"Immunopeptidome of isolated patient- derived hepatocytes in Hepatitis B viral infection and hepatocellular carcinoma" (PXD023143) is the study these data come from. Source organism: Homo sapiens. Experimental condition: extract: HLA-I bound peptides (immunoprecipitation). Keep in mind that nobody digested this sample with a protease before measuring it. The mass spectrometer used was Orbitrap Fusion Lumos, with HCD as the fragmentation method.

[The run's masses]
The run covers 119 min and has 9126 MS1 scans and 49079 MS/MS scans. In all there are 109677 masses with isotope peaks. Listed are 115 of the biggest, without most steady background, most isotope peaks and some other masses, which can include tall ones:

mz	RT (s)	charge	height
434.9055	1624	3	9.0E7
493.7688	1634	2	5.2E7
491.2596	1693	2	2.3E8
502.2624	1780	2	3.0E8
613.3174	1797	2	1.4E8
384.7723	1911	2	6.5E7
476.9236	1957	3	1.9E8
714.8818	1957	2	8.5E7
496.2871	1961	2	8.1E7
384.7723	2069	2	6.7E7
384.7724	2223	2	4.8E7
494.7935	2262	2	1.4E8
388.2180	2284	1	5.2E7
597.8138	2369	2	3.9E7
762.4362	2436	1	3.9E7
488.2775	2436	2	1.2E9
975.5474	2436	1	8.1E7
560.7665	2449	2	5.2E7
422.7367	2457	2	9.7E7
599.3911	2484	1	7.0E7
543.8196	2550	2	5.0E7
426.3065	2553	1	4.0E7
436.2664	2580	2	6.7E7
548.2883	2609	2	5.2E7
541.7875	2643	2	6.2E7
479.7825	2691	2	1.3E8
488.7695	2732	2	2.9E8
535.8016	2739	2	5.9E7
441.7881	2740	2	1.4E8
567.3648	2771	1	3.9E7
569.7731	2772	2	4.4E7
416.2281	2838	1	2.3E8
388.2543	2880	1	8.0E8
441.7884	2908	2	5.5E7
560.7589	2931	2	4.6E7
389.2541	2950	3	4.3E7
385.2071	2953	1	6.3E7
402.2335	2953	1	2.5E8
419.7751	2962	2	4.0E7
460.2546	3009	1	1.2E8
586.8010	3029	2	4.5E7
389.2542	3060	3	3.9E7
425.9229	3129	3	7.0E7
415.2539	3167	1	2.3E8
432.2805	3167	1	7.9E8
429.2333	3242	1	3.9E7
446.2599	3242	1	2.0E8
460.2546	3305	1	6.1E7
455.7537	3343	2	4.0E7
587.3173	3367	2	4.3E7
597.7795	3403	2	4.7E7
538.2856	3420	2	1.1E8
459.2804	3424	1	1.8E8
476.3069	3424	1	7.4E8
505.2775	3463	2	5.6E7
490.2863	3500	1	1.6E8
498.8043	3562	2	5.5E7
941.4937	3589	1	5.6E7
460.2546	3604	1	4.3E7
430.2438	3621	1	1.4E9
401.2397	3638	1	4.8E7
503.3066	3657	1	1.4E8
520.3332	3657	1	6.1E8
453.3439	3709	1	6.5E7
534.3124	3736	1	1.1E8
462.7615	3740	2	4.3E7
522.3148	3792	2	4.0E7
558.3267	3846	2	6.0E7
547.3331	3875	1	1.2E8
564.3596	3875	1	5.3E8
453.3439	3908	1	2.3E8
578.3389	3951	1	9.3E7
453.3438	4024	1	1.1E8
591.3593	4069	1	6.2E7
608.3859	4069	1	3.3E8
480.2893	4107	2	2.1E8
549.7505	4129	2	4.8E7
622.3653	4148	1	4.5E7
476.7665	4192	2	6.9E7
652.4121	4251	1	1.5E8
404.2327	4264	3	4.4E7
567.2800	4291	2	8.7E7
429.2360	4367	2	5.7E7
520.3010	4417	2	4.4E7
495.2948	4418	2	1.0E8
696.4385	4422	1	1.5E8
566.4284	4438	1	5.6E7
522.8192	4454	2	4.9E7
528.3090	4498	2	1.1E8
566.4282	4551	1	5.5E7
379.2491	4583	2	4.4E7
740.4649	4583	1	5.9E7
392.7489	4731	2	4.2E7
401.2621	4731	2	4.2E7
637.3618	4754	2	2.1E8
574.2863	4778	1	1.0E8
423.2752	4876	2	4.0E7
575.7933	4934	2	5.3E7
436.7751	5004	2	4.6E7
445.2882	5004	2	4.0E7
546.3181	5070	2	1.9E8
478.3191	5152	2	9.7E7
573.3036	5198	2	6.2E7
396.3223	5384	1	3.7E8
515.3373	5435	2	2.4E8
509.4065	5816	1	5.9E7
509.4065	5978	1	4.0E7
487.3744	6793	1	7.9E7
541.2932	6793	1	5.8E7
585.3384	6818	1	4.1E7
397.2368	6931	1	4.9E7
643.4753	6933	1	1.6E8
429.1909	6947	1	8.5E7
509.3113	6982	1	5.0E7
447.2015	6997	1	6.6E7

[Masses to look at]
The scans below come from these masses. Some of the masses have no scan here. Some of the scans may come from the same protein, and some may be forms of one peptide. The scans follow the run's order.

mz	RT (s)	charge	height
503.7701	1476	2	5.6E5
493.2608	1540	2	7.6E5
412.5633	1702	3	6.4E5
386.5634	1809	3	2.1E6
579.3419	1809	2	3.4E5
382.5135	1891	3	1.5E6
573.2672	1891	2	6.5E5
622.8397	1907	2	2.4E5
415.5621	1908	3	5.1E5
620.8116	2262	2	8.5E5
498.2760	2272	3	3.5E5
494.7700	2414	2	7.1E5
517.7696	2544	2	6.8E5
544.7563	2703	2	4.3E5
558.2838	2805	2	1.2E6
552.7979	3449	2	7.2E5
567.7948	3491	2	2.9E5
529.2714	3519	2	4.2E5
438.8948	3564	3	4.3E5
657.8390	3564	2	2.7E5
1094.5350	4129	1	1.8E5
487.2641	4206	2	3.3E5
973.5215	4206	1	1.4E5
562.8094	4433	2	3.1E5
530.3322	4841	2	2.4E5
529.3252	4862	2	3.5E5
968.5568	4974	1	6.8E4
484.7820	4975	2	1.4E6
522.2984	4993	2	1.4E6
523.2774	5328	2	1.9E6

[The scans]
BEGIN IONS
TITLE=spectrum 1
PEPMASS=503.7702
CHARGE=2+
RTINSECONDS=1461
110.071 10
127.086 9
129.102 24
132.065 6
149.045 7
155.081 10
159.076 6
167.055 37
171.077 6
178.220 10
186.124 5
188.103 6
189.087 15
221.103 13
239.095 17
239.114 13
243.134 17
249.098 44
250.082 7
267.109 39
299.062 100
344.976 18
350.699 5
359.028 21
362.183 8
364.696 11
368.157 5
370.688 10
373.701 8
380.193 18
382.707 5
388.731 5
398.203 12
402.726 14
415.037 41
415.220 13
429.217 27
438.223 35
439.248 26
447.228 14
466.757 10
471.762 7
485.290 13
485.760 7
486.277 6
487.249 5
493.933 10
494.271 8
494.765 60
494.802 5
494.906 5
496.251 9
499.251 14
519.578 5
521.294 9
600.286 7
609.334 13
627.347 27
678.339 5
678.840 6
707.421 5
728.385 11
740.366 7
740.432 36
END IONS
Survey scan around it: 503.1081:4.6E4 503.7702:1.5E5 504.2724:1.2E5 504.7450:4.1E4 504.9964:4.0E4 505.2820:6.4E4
Peptide: EHIKTHEL
Confidence: 99%
From: Tyrosine-protein kinase CSK (CSK, P41240)
What each peak is: {"prec-H2O 2+": 494.765, "b2-H2O": 249.098, "b2": 267.109, "y6": 740.432, "b7 2+": 438.223, "b7-H2O 2+": 429.217, "y5": 627.347, "y7 2+": 439.248, "b3": 380.193, "y2-H2O": 243.134, "y4": 499.251, "b5": 609.334, "a2": 239.114, "y3": 398.203, "b6-H2O": 728.385, "b6-H2O 2+": 364.696, "imm. H": 110.071, "int(KTHE)": 496.251, "b3-H2O": 362.183, "b6 2+": 373.701, "int(THE)": 368.157}

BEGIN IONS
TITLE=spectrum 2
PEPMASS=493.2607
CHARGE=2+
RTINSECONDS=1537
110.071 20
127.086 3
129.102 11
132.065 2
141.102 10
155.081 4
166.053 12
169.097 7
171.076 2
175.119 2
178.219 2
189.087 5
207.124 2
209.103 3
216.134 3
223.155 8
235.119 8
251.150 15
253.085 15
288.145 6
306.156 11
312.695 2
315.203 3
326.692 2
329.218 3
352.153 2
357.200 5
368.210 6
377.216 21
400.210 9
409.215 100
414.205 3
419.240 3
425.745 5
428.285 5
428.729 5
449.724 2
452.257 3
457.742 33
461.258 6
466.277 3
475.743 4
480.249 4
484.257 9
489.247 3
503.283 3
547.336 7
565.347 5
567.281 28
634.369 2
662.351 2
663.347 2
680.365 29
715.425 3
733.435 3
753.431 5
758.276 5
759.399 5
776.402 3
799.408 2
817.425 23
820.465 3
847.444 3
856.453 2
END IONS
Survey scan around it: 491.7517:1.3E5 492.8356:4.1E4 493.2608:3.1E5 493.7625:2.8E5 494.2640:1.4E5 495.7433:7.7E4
Peptide: APHLSKVSM(+15.99)
Confidence: 99%
From: Rho GTPase-activating protein 18 (ARHGAP18, Q8N392)
What each peak is: {"y7 2+": 409.215, "y8 2+": 457.742, "y6": 680.365, "y5": 567.281, "y7": 817.425, "y7-CH4SO 2+": 377.216, "imm. H": 110.071, "y2": 253.085, "int(HL)": 251.150, "y1": 166.053, "b3": 306.156, "a2": 141.102, "y7-H2O 2+": 400.210, "prec-H2O 2+": 484.257, "int(HL-CO)": 223.155, "int(PH)": 235.119, "b2": 169.097, "b3-H2O": 288.145, "prec-CH4SO 2+": 461.258, "y8-CH4SO 2+": 425.745, "int(LSKV)": 428.285, "y2-CH4SO": 189.087, "y4": 480.249, "b4": 419.240, "b7-H2O": 715.425, "int(LSK)": 329.218, "b7": 733.435, "int(SKV)": 315.203, "y5-CH4SO": 503.283, "b8": 820.465, "int(HLSK)": 466.277, "int(SK)": 216.134, "y6-H2O": 662.351, "y3": 352.153, "b6": 634.369, "y7-H2O": 799.408, "int(PH-CO)": 207.124}

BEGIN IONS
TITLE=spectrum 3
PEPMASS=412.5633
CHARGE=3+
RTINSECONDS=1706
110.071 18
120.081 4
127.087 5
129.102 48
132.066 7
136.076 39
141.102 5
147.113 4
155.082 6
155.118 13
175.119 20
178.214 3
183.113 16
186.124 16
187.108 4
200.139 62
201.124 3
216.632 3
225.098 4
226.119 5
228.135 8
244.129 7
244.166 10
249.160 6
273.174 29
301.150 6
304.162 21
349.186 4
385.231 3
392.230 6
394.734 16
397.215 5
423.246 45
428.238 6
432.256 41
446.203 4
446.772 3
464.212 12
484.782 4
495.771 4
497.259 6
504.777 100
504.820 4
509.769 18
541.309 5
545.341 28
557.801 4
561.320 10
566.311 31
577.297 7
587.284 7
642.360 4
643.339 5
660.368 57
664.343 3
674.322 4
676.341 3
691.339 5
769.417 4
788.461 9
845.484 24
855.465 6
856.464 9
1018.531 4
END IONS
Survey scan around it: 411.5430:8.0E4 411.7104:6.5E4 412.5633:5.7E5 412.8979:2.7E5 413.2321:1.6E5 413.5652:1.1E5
Peptide: NLYGKDIKER
Confidence: 99%
From: Glutathione S-transferase A1 (GSTA1, P08263) (or a close relative)
What each peak is: {"y8 2+": 504.777, "a2": 200.139, "y5": 660.368, "y7 2+": 423.246, "y3": 432.256, "imm. Y": 136.076, "y4 2+": 273.174, "y4": 545.341, "y7": 845.484, "y2": 304.162, "y1": 175.119, "y6 2+": 394.734, "int(GK)": 186.124, "int(YGKD)": 464.212, "y9 2+": 561.320, "y6": 788.461, "b2": 228.135, "int(KD)": 244.129, "int(GKD)": 301.150, "b6": 691.339, "y5-NH3": 643.339, "y8-H2O 2+": 495.771, "int(YGK)": 349.186, "y5-H2O": 642.360, "y3 2+": 216.632}

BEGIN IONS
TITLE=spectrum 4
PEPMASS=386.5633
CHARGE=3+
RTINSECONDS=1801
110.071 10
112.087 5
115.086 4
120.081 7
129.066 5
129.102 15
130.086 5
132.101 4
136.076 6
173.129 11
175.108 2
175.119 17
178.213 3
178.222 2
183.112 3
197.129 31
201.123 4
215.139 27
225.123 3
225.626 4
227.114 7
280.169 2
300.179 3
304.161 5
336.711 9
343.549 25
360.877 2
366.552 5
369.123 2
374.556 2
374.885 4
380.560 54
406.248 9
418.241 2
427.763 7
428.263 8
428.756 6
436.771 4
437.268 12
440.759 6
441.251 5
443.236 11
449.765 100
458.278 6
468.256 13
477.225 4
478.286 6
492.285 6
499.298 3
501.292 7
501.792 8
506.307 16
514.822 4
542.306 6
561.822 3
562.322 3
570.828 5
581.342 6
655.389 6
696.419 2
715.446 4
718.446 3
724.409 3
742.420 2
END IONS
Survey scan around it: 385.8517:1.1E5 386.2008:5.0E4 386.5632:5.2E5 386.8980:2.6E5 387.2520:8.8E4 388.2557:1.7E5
Peptide: EISRLVRER
Confidence: 99%
From: Transcription factor Maf (MAF, O75444)
What each peak is: {"y7-NH3 2+": 449.765, "prec-H2O 3+": 380.560, "a2": 215.139, "y8 3+": 343.549, "y1": 175.119, "y8-NH3 2+": 506.307, "b4-H2O": 468.256, "int(IS-CO)": 173.129, "y3-NH3": 443.236, "y6-NH3 2+": 406.248, "y5 2+": 336.711, "b7 2+": 427.763, "y5-NH3": 655.389, "b8 2+": 492.285, "y7 2+": 458.278, "b5-H2O": 581.342, "y4-NH3": 542.306, "imm. R-NH3": 112.087, "y2": 304.161, "y8 2+": 514.822, "int(IS)": 201.123, "int(IS-H2O)": 183.112, "b2-H2O": 225.123, "b5 2+": 300.179, "y4 2+": 280.169}

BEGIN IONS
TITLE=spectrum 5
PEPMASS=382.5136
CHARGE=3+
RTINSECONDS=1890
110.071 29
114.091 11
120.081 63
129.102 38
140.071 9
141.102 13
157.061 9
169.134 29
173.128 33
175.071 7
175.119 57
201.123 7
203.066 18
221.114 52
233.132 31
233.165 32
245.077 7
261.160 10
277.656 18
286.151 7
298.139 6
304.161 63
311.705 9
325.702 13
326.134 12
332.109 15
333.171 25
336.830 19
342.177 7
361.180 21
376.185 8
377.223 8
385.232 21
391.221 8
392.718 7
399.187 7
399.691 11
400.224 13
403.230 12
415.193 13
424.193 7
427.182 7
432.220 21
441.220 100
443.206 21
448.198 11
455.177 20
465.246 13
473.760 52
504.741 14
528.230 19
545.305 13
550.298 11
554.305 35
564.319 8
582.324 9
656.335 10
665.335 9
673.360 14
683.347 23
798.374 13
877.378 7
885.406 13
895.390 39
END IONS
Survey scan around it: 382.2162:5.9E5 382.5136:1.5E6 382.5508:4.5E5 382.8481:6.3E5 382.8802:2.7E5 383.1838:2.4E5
Peptide: M(+15.99)ISDEIHER
Confidence: 99%
From: SH3 domain-binding protein 5 (SH3BP5, O60239)
What each peak is: {"y3": 441.220, "y2": 304.161, "y1": 175.119, "y3 2+": 221.114, "y4": 554.305, "int(IS-CO)": 173.128, "a2": 233.132, "imm. H": 110.071, "y5-H2O 2+": 333.171, "y5": 683.347, "y7 2+": 443.206, "prec-CH4SO 3+": 361.180, "b5-CH4SO": 528.230, "y4 2+": 277.656, "int(SD)": 203.066, "int(SDE)": 332.109, "y6": 798.374, "y7": 885.406, "y6 2+": 399.691, "y5-H2O": 665.335, "int(SD-CO)": 175.071, "b4-CH4SO": 399.187, "int(DE)": 245.077, "int(IS)": 201.123, "y2-H2O": 286.151, "y5 2+": 342.177, "y3-NH3": 424.193}

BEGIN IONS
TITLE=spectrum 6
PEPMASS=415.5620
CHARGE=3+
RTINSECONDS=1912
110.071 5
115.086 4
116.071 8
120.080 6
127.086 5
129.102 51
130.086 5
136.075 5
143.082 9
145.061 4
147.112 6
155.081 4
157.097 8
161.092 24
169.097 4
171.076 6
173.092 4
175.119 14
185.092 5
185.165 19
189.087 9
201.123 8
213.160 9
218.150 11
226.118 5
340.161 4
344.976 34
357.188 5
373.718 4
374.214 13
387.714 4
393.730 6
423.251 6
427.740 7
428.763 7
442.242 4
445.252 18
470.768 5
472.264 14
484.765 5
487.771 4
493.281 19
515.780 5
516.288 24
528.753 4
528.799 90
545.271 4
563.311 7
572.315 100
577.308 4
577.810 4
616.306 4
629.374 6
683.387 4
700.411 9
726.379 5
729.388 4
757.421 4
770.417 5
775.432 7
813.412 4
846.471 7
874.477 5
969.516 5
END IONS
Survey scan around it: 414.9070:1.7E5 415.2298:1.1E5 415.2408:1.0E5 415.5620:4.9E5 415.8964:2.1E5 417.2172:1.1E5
Peptide: TSAERALAAAQR
Confidence: 99%
From: Epithelial splicing regulatory protein 2 (ESRP2, Q9H6T0)
What each peak is: {"y11 2+": 572.315, "y10 2+": 528.799, "y5": 516.288, "a2": 161.092, "y9 2+": 493.281, "y4": 445.252, "y1": 175.119, "y3": 374.214, "b2": 189.087, "y7": 700.411, "int(AA)": 143.082, "y11-H2O 2+": 563.311, "y8 2+": 428.763, "b2-H2O": 171.076, "y6": 629.374, "y3-NH3": 357.188, "y9-NH3 2+": 484.765, "b6": 616.306, "b5": 545.271, "b7": 729.388, "y7-NH3": 683.387, "int(AA-CO)": 115.086}

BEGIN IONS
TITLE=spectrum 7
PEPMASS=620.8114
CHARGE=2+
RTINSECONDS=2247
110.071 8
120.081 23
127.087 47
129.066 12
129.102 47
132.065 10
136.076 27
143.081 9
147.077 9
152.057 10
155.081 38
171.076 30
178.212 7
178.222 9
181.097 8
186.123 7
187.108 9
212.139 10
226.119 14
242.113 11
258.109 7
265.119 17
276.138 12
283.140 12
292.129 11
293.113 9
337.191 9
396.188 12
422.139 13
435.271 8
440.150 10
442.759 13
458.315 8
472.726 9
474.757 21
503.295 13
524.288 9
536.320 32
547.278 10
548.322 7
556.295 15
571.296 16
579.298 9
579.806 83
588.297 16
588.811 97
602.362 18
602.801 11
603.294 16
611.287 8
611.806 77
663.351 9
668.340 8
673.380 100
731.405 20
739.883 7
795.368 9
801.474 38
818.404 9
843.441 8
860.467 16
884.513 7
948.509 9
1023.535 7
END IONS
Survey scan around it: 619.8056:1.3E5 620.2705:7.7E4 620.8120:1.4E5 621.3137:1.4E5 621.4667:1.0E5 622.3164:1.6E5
Peptide: EYM(+15.99)KHTRLF
Confidence: 99%
From: Protein flightless-1 homolog (FLII, Q13045)
What each peak is: {"y5": 673.380, "prec-CH4SO 2+": 588.811, "prec-H2O 2+": 611.806, "y6": 801.474, "y4": 536.320, "imm. Y": 136.076, "imm. F": 120.081, "y7 2+": 474.757, "a2": 265.119, "y8 2+": 556.295, "b3-H2O": 422.139, "y7-CH4SO 2+": 442.759, "b3": 440.150, "y5 2+": 337.191, "y8-CH4SO 2+": 524.288, "y7": 948.509, "b7-H2O 2+": 472.726, "b2": 293.113, "y3": 435.271, "imm. H": 110.071, "y7-CH4SO": 884.513}

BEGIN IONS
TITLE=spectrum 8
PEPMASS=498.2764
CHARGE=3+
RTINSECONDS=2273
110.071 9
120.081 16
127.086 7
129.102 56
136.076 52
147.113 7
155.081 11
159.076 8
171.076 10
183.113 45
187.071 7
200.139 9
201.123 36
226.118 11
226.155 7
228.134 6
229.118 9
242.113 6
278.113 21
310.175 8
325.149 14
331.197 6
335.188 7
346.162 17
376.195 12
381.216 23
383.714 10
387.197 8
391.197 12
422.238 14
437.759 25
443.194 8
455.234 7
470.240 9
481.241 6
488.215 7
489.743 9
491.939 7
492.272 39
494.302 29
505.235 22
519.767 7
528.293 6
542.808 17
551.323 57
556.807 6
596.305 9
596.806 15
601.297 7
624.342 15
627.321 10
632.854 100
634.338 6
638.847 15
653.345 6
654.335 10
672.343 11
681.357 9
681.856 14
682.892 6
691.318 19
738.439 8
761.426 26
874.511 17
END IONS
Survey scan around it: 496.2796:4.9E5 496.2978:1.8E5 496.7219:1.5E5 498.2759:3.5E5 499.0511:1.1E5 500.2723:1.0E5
Peptide: EVYNIIKKESNR
Confidence: 99%
From: Serine hydroxymethyltransferase, cytosolic (SHMT1, P34896)
What each peak is: {"y10 2+": 632.854, "y9 2+": 551.323, "imm. Y": 136.076, "prec-H2O 3+": 492.272, "a2": 201.123, "y8 2+": 494.302, "y6": 761.426, "y7 2+": 437.759, "y6 2+": 381.216, "y4": 505.235, "int(YN)": 278.113, "y7": 874.511, "y9-NH3 2+": 542.808, "y10-NH3 2+": 624.342, "b7-NH3 2+": 422.238, "y3": 376.195, "int(YNI)": 391.197, "int(NI-CO)": 200.139, "b2": 229.118, "b4-H2O": 488.215, "b5-H2O": 601.297, "int(NI)": 228.134}

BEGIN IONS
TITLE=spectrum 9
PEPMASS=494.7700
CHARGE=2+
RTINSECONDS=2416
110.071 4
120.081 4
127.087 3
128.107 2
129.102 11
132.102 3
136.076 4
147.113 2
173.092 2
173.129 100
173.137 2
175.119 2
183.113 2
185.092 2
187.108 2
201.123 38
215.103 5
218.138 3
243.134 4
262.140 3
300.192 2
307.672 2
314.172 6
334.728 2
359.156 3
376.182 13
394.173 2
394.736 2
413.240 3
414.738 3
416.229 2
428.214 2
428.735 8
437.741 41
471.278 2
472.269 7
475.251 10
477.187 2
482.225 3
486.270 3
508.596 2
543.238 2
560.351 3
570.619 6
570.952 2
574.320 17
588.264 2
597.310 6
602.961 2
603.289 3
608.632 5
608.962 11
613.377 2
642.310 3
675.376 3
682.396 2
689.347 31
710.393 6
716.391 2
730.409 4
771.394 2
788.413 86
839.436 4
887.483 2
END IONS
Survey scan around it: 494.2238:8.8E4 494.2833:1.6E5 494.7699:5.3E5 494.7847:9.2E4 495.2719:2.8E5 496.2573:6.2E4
Peptide: TVVDVVNDK
Confidence: 99%
From: Oncoprotein-induced transcript 3 protein (OIT3, Q8WWZ8)
What each peak is: {"a2": 173.129, "y7": 788.413, "b2": 201.123, "y6": 689.347, "y5": 574.320, "y3": 376.182, "y1-H2O": 129.102, "y4": 475.251, "int(VVD)": 314.172, "int(VD)": 215.103, "y2": 262.140, "y3-NH3": 359.156, "int(VVDV)": 413.240, "int(VD-CO)": 187.108, "y1": 147.113, "y8": 887.483, "b2-H2O": 183.113, "int(DVVN)": 428.214, "b3": 300.192, "y7-NH3": 771.394}

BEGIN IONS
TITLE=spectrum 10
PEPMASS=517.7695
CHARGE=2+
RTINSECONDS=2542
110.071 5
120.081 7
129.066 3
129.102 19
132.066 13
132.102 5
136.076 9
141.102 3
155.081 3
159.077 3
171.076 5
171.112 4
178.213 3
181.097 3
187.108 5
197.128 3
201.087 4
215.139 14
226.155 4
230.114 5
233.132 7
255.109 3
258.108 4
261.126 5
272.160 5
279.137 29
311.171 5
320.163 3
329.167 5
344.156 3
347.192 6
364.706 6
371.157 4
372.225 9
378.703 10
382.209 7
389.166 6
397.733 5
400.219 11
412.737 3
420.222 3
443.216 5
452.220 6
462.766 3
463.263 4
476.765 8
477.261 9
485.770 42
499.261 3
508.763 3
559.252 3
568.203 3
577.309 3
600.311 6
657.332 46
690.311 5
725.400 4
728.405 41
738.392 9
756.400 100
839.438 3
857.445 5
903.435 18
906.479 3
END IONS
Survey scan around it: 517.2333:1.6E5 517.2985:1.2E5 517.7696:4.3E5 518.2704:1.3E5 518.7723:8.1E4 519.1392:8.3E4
Peptide: RPSTGTGVM(+15.99)L
Confidence: 99%
From: Vitamin K-dependent protein S (PROS1, P07225)
What each peak is: {"b8": 756.400, "b7": 657.332, "prec-CH4SO 2+": 485.770, "a8": 728.405, "y2": 279.137, "b9": 903.435, "y2-CH4SO": 215.139, "b8 2+": 378.703, "b8-H2O": 738.392, "b6": 600.311, "b9 2+": 452.220, "b9-H2O 2+": 443.216, "b7 2+": 329.167, "y1": 132.102, "y2-H2O": 261.126, "prec-H2O 2+": 508.763, "b9-CH4SO": 839.438, "b7-H2O 2+": 320.163, "b5": 499.261, "int(TG)": 159.077}

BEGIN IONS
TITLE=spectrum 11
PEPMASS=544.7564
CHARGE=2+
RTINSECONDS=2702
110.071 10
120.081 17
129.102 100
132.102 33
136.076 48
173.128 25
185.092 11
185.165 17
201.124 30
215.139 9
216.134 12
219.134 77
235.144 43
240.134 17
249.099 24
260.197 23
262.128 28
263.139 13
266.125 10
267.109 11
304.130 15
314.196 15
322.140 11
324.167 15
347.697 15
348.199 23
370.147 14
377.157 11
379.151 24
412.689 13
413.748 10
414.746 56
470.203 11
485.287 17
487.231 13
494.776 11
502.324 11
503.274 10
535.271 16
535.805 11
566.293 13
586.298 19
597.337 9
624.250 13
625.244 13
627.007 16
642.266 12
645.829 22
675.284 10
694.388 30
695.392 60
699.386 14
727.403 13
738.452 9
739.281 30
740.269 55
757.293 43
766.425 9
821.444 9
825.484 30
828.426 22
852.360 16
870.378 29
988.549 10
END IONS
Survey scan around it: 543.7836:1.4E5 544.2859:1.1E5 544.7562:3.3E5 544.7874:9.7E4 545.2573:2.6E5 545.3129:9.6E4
Peptide: QHQTM(+15.99)DISL
Confidence: 99%
From: Protein Daple (CCDC88C, Q9P219)
What each peak is: {"y2": 219.134, "b6-NH3": 740.269, "b6": 757.293, "y1": 132.102, "y2-H2O": 201.124, "b6-H2O": 739.281, "b7": 870.378, "b6 2+": 379.151, "b2-NH3": 249.099, "b7-H2O": 852.360, "b6-H2O 2+": 370.147, "b5-H2O": 624.250, "b5-NH3": 625.244, "b5": 642.266, "b3-NH3": 377.157, "b8-H2O 2+": 470.203, "imm. H": 110.071, "b2": 266.125}

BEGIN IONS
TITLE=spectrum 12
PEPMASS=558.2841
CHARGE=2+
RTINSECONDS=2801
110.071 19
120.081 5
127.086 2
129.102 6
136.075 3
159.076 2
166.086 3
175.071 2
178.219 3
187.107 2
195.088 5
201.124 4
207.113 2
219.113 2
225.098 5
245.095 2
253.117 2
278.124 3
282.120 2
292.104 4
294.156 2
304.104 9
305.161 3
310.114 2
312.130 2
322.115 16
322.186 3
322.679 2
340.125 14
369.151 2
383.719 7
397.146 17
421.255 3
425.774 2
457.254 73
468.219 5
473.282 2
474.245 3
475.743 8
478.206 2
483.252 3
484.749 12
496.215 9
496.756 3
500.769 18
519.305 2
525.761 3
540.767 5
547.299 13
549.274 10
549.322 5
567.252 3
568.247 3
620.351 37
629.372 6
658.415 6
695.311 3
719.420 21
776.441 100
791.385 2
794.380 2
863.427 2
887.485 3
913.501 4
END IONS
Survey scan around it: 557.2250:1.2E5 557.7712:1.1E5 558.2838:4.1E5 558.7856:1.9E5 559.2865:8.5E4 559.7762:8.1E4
Peptide: DSHGVAQVRF
Confidence: 99%
From: Small ribosomal subunit protein uS15 (RPS13, P62277)
What each peak is: {"y7": 776.441, "y8 2+": 457.254, "y5": 620.351, "y6": 719.420, "imm. H": 110.071, "y9 2+": 500.769, "b4": 397.146, "b3-H2O": 322.115, "b3": 340.125, "prec-H2O 2+": 549.274, "b5": 496.215, "b9 2+": 475.743, "int(HG)": 195.088, "int(SH)": 225.098, "imm. F": 120.081, "a5": 468.219, "y8": 913.501, "b6": 567.252, "y1": 166.086, "y2": 322.186, "y3": 421.255, "b7": 695.311, "y2-NH3": 305.161, "a3": 312.130, "a2": 175.071, "b5-H2O": 478.206, "int(HGV)": 294.156, "int(SHG)": 282.120, "a4": 369.151, "b8": 794.380}

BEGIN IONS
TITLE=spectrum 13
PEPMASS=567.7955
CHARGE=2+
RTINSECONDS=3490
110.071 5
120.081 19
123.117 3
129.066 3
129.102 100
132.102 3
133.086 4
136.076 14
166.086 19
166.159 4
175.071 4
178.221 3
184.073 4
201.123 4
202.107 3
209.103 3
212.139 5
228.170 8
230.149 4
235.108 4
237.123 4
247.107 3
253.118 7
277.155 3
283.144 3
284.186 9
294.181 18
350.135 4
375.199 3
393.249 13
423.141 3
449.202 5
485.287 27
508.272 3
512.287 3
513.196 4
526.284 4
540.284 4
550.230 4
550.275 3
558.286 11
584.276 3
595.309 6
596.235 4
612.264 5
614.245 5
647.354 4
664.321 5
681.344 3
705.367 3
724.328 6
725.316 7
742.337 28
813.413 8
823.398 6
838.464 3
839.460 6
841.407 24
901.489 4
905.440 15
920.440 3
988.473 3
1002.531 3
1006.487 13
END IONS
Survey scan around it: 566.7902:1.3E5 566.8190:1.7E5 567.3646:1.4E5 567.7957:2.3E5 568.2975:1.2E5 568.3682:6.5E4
Peptide: KTYFSDVKF
Confidence: 99%
From: Prospero homeobox protein 1 (PROX1, Q92786)
What each peak is: {"b6": 742.337, "b7": 841.407, "imm. F": 120.081, "y1": 166.086, "y2": 294.181, "y7": 905.440, "imm. Y": 136.076, "y8": 1006.487, "y3": 393.249, "int(VK)": 228.170, "a7": 813.413, "b6-NH3": 725.316, "b7-H2O": 823.398, "b6-H2O": 724.328, "y5": 595.309, "int(FSDV)": 449.202, "b2-H2O": 212.139, "b4": 540.284, "int(FSD)": 350.135, "int(YFSD)": 513.196, "b2": 230.149, "int(FS)": 235.108, "y2-NH3": 277.155, "y8-H2O": 988.473, "a4": 512.287, "b3-H2O": 375.199, "y4": 508.272}

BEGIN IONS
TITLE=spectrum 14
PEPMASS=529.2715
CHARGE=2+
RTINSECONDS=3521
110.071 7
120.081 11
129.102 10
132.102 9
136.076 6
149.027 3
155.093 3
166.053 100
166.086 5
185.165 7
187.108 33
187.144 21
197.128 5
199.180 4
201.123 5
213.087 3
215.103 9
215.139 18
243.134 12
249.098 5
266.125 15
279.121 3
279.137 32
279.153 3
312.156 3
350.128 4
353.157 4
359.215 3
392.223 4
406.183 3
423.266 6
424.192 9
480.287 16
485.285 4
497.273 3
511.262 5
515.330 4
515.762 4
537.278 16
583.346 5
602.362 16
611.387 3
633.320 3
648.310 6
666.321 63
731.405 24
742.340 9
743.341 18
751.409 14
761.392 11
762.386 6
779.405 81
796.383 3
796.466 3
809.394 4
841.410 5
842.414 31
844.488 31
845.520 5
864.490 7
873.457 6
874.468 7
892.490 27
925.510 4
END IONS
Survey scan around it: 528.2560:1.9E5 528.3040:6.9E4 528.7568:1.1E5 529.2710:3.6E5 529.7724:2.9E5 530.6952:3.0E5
Peptide: HQSALELIM(+15.99)
Confidence: 99%
From: FGFR1 oncogene partner 2 (FGFR1OP2, Q9NVK5)
What each peak is: {"y1": 166.053, "b7": 779.405, "b6": 666.321, "y2": 279.137, "b8": 892.490, "b5": 537.278, "b2": 266.125, "a7": 751.409, "int(LE)": 243.134, "b7-H2O": 761.392, "b4": 424.192, "imm. H": 110.071, "a8": 864.490, "b6-H2O": 648.310, "b2-NH3": 249.098, "b3": 353.157, "y3": 392.223, "prec-CH4SO 2+": 497.273, "b4-H2O": 406.183}
Probably co-isolated: TLIESGIIGR, charge 2, m/z 529.81; its peaks: b2 215.139, y5 515.330, y6 602.362, y7 731.405, y8 844.488

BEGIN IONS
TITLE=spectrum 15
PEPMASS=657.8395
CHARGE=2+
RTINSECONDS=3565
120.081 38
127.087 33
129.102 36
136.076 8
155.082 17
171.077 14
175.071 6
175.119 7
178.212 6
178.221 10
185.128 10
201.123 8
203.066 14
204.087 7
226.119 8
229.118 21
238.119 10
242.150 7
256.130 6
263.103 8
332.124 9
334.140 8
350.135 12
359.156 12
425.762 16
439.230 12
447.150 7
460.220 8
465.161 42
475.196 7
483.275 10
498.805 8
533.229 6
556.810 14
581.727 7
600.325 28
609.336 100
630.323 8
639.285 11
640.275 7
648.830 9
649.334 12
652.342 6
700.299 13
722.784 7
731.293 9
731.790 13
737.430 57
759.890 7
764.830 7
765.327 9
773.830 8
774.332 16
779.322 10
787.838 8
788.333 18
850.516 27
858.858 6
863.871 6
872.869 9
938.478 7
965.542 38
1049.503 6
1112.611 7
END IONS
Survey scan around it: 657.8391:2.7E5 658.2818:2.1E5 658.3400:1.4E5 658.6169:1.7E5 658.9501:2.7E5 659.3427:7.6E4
Peptide: DSFDLKGIYTR
Confidence: 99%
From: Carbohydrate sulfotransferase 9 (CHST9, Q7L1S5)
What each peak is: {"y5": 609.336, "y6": 737.430, "b4": 465.161, "imm. F": 120.081, "y8": 965.542, "y10 2+": 600.325, "y7": 850.516, "int(DL)": 229.118, "y7 2+": 425.762, "b2": 203.066, "y9 2+": 556.810, "y3": 439.230, "b3": 350.135, "prec-H2O 2+ isotope": 649.334, "y8 2+": 483.275, "prec-H2O 2+": 648.830, "b3-H2O": 332.124, "int(FD)": 263.103, "imm. Y": 136.076, "int(DL-CO)": 201.123, "y1": 175.119, "y9": 1112.611, "b4-H2O": 447.150, "a2": 175.071}

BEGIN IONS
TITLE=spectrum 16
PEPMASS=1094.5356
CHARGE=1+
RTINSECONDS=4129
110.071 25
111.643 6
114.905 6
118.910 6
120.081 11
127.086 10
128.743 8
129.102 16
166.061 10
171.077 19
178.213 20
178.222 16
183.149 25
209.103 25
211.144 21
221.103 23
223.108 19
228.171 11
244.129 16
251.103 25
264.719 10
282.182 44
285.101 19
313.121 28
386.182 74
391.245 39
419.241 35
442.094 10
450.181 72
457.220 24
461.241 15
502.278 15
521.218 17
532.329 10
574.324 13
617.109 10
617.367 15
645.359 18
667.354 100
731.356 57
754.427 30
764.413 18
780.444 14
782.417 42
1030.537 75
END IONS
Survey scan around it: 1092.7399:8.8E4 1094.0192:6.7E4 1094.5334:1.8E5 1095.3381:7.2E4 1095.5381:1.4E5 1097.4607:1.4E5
Peptide: SYLPLAHM(+15.99)F
Confidence: 99%
From: Long-chain-fatty-acid--CoA ligase 5 (ACSL5, Q9ULC5)
What each peak is: {"y6-CH4SO": 667.354, "prec-CH4SO": 1030.537, "y3-CH4SO": 386.182, "y3": 450.181, "y6": 731.356, "int(PLA)": 282.182, "b7": 782.417, "int(PLAH)": 419.241, "a7": 754.427, "y2": 313.121, "b2": 251.103, "imm. H": 110.071, "y4-CH4SO": 457.220, "a2": 223.108, "b7-H2O": 764.413, "b6": 645.359, "y4": 521.218, "b4": 461.241, "a6": 617.367, "y7-CH4SO": 780.444, "b5": 574.324, "imm. F": 120.081}

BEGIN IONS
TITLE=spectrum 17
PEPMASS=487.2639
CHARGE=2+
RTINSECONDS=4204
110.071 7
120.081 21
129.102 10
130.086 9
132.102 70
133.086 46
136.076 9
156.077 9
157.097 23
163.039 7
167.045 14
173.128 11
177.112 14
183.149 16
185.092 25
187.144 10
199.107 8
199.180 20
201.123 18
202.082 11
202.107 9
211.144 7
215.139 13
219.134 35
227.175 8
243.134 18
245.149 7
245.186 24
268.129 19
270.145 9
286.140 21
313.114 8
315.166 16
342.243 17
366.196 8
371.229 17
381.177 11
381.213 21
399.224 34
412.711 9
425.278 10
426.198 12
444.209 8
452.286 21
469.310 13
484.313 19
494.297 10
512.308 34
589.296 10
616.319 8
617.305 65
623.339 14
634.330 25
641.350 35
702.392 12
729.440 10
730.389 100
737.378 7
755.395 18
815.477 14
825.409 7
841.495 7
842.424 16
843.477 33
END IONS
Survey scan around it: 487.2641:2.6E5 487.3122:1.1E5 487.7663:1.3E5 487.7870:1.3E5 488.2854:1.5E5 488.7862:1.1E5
Peptide: SPTLLENSL
Confidence: 99%
From: Echinoderm microtubule-associated protein-like 4 (EML4, Q9HC35)
What each peak is: {"y1": 132.102, "b6": 641.350, "y2": 219.134, "b4": 399.224, "b5": 512.308, "b2": 185.092, "a2": 157.097, "b4-H2O": 381.213, "b3": 286.140, "a5": 484.313, "b3-H2O": 268.129, "y2-H2O": 201.123, "b7": 755.395, "a4": 371.229, "b8": 842.424, "y3-H2O": 315.166, "b6-H2O": 623.339, "b5-H2O": 494.297, "int(PTLL)": 425.278, "y4-H2O": 444.209, "b7-H2O": 737.378}

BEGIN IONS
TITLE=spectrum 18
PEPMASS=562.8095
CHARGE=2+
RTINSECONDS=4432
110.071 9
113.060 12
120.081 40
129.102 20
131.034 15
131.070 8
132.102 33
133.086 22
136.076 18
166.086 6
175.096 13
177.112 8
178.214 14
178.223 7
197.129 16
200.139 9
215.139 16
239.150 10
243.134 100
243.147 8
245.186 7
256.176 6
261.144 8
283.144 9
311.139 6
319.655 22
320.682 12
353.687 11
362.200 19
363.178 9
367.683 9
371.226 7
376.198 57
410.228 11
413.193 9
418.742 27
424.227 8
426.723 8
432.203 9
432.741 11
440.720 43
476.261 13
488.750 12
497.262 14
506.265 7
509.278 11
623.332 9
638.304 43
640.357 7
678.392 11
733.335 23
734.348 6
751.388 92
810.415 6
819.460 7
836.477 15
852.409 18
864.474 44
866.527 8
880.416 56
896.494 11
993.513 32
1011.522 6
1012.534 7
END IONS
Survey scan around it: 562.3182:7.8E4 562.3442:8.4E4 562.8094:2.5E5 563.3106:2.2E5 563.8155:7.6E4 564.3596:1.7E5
Peptide: LPQHFQLEL
Confidence: 99%
From: EEF1A lysine methyltransferase 3 (EEF1AKMT3, Q96AZ1)
What each peak is: {"y2-H2O": 243.134, "b6": 751.388, "b6 2+": 376.198, "b7": 864.474, "int(PQHFQ)": 638.304, "imm. F": 120.081, "y1": 132.102, "b8": 993.513, "a7": 836.477, "b8 2+": 497.262, "b4": 476.261, "b8-NH3 2+": 488.750, "b7 2+": 432.741, "int(QHF)": 413.193, "int(PQH)": 363.178, "b5": 623.332, "b6-NH3 2+": 367.683, "imm. H": 110.071, "b7-NH3 2+": 424.227, "y2": 261.144, "y8 2+": 506.265, "y8 isotope": 1012.534, "y8": 1011.522}

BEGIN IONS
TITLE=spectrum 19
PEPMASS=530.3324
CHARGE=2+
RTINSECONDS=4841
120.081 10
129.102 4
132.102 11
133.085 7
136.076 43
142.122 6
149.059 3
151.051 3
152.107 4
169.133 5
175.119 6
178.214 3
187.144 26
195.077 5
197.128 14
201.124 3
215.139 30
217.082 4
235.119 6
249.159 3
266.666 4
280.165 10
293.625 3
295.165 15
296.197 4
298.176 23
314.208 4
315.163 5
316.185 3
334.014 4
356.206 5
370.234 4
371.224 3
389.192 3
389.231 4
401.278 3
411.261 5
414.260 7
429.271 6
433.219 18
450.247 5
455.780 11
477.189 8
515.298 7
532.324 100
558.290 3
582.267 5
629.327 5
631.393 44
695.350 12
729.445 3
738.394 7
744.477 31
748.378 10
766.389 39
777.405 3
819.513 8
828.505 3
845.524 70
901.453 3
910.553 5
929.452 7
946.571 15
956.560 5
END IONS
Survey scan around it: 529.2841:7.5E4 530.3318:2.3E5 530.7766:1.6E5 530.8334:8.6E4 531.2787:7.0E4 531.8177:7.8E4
Peptide: LTTLVPLFR
Confidence: 99%
From: Prostate tumor-overexpressed gene 1 protein (PTOV1, Q86YD1)
What each peak is: {"y4": 532.324, "y7": 845.524, "y5": 631.393, "y6": 744.477, "b2": 215.139, "a2": 187.144, "b3-H2O": 298.176, "y8": 946.571, "b2-H2O": 197.128, "imm. F": 120.081, "y4-NH3": 515.298, "y7-H2O 2+": 414.260, "y1": 175.119, "b4": 429.271, "b4-H2O": 411.261, "int(TLV)": 314.208, "int(TLV-H2O)": 296.197, "y4 2+": 266.666, "y7-NH3": 828.505, "b3": 316.185, "a4": 401.278}

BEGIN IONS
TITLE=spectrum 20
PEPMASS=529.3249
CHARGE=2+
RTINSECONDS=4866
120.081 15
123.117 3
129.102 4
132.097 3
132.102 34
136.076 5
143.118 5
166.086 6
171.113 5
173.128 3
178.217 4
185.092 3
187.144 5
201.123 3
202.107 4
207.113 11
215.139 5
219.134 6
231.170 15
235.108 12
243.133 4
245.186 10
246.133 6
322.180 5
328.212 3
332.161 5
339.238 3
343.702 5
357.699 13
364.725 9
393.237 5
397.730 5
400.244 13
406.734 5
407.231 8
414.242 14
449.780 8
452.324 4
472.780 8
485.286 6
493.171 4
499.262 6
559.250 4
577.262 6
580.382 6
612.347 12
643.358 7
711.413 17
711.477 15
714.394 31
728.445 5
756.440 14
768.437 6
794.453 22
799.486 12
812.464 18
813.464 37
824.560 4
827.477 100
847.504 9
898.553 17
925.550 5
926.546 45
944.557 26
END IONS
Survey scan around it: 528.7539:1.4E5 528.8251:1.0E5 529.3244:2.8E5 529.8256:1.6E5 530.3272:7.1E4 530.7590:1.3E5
Peptide: LPERFLAVL
Confidence: 99%
From: Estradiol 17-beta-dehydrogenase 11 (HSD17B11, Q8NBQ5)
What each peak is: {"b7": 827.477, "b8": 926.546, "y1": 132.102, "int(PERFLA)": 714.394, "y8": 944.557, "a8": 898.553, "imm. F": 120.081, "y2": 231.170, "b7 2+": 414.242, "b6": 756.440, "a7": 799.486, "y7": 847.504, "y8 2+": 472.780, "b5": 643.358, "int(AV)": 171.113, "int(AV-CO)": 143.118, "b5 2+": 322.180, "a6": 728.445}

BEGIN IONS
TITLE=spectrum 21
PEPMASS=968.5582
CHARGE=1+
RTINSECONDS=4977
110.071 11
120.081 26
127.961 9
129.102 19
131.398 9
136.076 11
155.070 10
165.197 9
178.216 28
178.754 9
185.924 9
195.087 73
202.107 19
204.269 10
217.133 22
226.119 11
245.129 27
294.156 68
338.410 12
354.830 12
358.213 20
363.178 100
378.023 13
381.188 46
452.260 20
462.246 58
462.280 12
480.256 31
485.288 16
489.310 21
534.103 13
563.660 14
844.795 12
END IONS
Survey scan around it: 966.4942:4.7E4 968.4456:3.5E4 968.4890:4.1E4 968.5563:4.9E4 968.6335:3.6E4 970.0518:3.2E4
Peptide: GHVSVPFLL
Confidence: 98%
From: Estradiol 17-beta-dehydrogenase 11 (HSD17B11, Q8NBQ5)
What each peak is: {"b4-H2O": 363.178, "b2": 195.087, "b3": 294.156, "b5-H2O": 462.246, "b4": 381.188, "b5": 480.256, "int(PF)": 245.129, "imm. F": 120.081, "int(PF-CO)": 217.133, "y4": 489.310, "a5": 452.260, "int(PFL)": 358.213, "imm. H": 110.071}

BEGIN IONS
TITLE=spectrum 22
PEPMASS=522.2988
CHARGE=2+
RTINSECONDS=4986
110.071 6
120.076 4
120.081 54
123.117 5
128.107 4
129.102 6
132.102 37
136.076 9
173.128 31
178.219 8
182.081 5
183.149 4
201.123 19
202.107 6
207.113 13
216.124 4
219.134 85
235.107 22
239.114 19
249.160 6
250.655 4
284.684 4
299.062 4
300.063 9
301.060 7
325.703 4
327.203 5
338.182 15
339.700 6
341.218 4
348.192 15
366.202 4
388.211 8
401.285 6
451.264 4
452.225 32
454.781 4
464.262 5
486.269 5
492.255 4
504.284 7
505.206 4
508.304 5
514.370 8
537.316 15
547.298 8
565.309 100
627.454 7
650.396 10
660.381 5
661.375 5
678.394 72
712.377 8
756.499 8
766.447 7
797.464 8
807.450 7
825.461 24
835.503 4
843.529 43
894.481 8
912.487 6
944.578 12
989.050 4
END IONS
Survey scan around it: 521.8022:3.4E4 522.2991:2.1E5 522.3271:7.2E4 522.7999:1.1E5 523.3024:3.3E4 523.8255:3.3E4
Peptide: THVNILFSL
Confidence: 99%
From: Oncoprotein-induced transcript 3 protein (OIT3, Q8WWZ8)
What each peak is: {"b5": 565.309, "y2": 219.134, "b6": 678.394, "imm. F": 120.081, "y1": 132.102, "b4": 452.225, "b7": 825.461, "int(FS)": 235.107, "y2-H2O": 201.123, "b2": 239.114, "b3": 338.182, "a5": 537.316, "y3-H2O": 348.192, "int(FS-CO)": 207.113, "a6": 650.396, "b5-H2O": 547.298, "a7": 797.464, "b8-H2O": 894.481, "b7-H2O": 807.450, "imm. H": 110.071, "b8": 912.487, "b6 2+": 339.700, "b6-H2O": 660.381, "int(VNI)": 327.203, "int(HVNI)": 464.262, "int(NIL)": 341.218, "y3": 366.202}

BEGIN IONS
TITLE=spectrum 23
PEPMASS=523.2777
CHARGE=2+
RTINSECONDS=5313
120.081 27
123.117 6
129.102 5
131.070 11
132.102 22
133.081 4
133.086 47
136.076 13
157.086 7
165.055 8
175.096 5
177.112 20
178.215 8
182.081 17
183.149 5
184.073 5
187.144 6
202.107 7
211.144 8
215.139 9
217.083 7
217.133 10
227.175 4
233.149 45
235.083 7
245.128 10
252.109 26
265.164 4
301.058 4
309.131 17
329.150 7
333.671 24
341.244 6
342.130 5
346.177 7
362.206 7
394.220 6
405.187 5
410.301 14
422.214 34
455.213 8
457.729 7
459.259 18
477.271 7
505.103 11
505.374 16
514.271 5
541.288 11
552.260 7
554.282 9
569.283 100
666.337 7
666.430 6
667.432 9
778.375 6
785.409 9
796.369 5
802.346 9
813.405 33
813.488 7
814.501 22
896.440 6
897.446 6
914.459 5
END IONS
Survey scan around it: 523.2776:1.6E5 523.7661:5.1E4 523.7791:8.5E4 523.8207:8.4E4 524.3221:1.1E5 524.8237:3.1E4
Peptide: NHGIFPFTL
Confidence: 99%
From: Oncoprotein-induced transcript 3 protein (OIT3, Q8WWZ8)
What each peak is: {"b5": 569.283, "y2": 233.149, "b4": 422.214, "b7": 813.405, "imm. F": 120.081, "b2": 252.109, "b6 2+": 333.671, "y1": 132.102, "y4-H2O": 459.259, "b3": 309.131, "a5": 541.288, "int(FP-CO)": 217.133, "int(FP)": 245.128, "a7": 785.409, "y2-H2O": 215.139, "int(PFT)": 346.177, "b6": 666.337, "y4": 477.271, "b2-NH3": 235.083, "y3-H2O": 362.206, "b8 2+": 457.729, "b5-NH3": 552.260, "b8-H2O isotope": 897.446, "b8-H2O": 896.440, "a4": 394.220, "b8": 914.459, "b4-NH3": 405.187, "prec-H2O 2+": 514.271}

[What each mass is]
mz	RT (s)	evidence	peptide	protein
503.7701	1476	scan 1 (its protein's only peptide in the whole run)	EHIKTHEL	CSK (rests on one peptide)
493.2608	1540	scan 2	APHLSKVSM(+15.99)	ARHGAP18
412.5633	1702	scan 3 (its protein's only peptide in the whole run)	NLYGKDIKER	GSTA1 (or a close relative) (rests on one peptide)
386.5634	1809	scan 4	EISRLVRER	MAF
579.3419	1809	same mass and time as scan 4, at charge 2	EISRLVRER	MAF
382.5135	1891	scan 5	M(+15.99)ISDEIHER	SH3BP5
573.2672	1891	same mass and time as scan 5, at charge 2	M(+15.99)ISDEIHER	SH3BP5
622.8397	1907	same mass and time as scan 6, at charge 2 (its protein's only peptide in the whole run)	TSAERALAAAQR	ESRP2 (rests on one peptide)
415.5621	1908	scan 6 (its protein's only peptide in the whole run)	TSAERALAAAQR	ESRP2 (rests on one peptide)
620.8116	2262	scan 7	EYM(+15.99)KHTRLF	FLII
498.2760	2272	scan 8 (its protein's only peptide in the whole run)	EVYNIIKKESNR	SHMT1 (rests on one peptide)
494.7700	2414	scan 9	TVVDVVNDK	OIT3
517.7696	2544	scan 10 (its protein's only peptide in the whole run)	RPSTGTGVM(+15.99)L	PROS1 (rests on one peptide)
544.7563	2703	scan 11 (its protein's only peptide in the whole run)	QHQTM(+15.99)DISL	CCDC88C (rests on one peptide)
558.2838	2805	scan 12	DSHGVAQVRF	RPS13
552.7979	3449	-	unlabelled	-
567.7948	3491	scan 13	KTYFSDVKF	PROX1
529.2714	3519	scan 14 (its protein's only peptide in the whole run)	HQSALELIM(+15.99)	FGFR1OP2 (rests on one peptide)
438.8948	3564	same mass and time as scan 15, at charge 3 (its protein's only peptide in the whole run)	DSFDLKGIYTR	CHST9 (rests on one peptide)
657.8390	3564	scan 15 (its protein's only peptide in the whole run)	DSFDLKGIYTR	CHST9 (rests on one peptide)
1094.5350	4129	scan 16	SYLPLAHM(+15.99)F	ACSL5
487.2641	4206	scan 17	SPTLLENSL	EML4
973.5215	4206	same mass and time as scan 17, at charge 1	SPTLLENSL	EML4
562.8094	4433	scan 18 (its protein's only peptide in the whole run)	LPQHFQLEL	EEF1AKMT3 (rests on one peptide)
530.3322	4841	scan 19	LTTLVPLFR	PTOV1
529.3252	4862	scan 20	LPERFLAVL	HSD17B11
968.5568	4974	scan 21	GHVSVPFLL	HSD17B11
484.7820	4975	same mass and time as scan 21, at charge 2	GHVSVPFLL	HSD17B11
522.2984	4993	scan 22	THVNILFSL	OIT3
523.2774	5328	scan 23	NHGIFPFTL	OIT3

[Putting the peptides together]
- Scans 9, 22 and 23: 3 peptides of Oncoprotein-induced transcript 3 protein (OIT3, Q8WWZ8). These scans cover residues 301-309, 314-322 and 383-391 of its 545 residues.
- Scans 20 and 21: 2 peptides of Estradiol 17-beta-dehydrogenase 11 (HSD17B11, Q8NBQ5). These scans cover residues 175-183 and 273-281 of its 300 residues.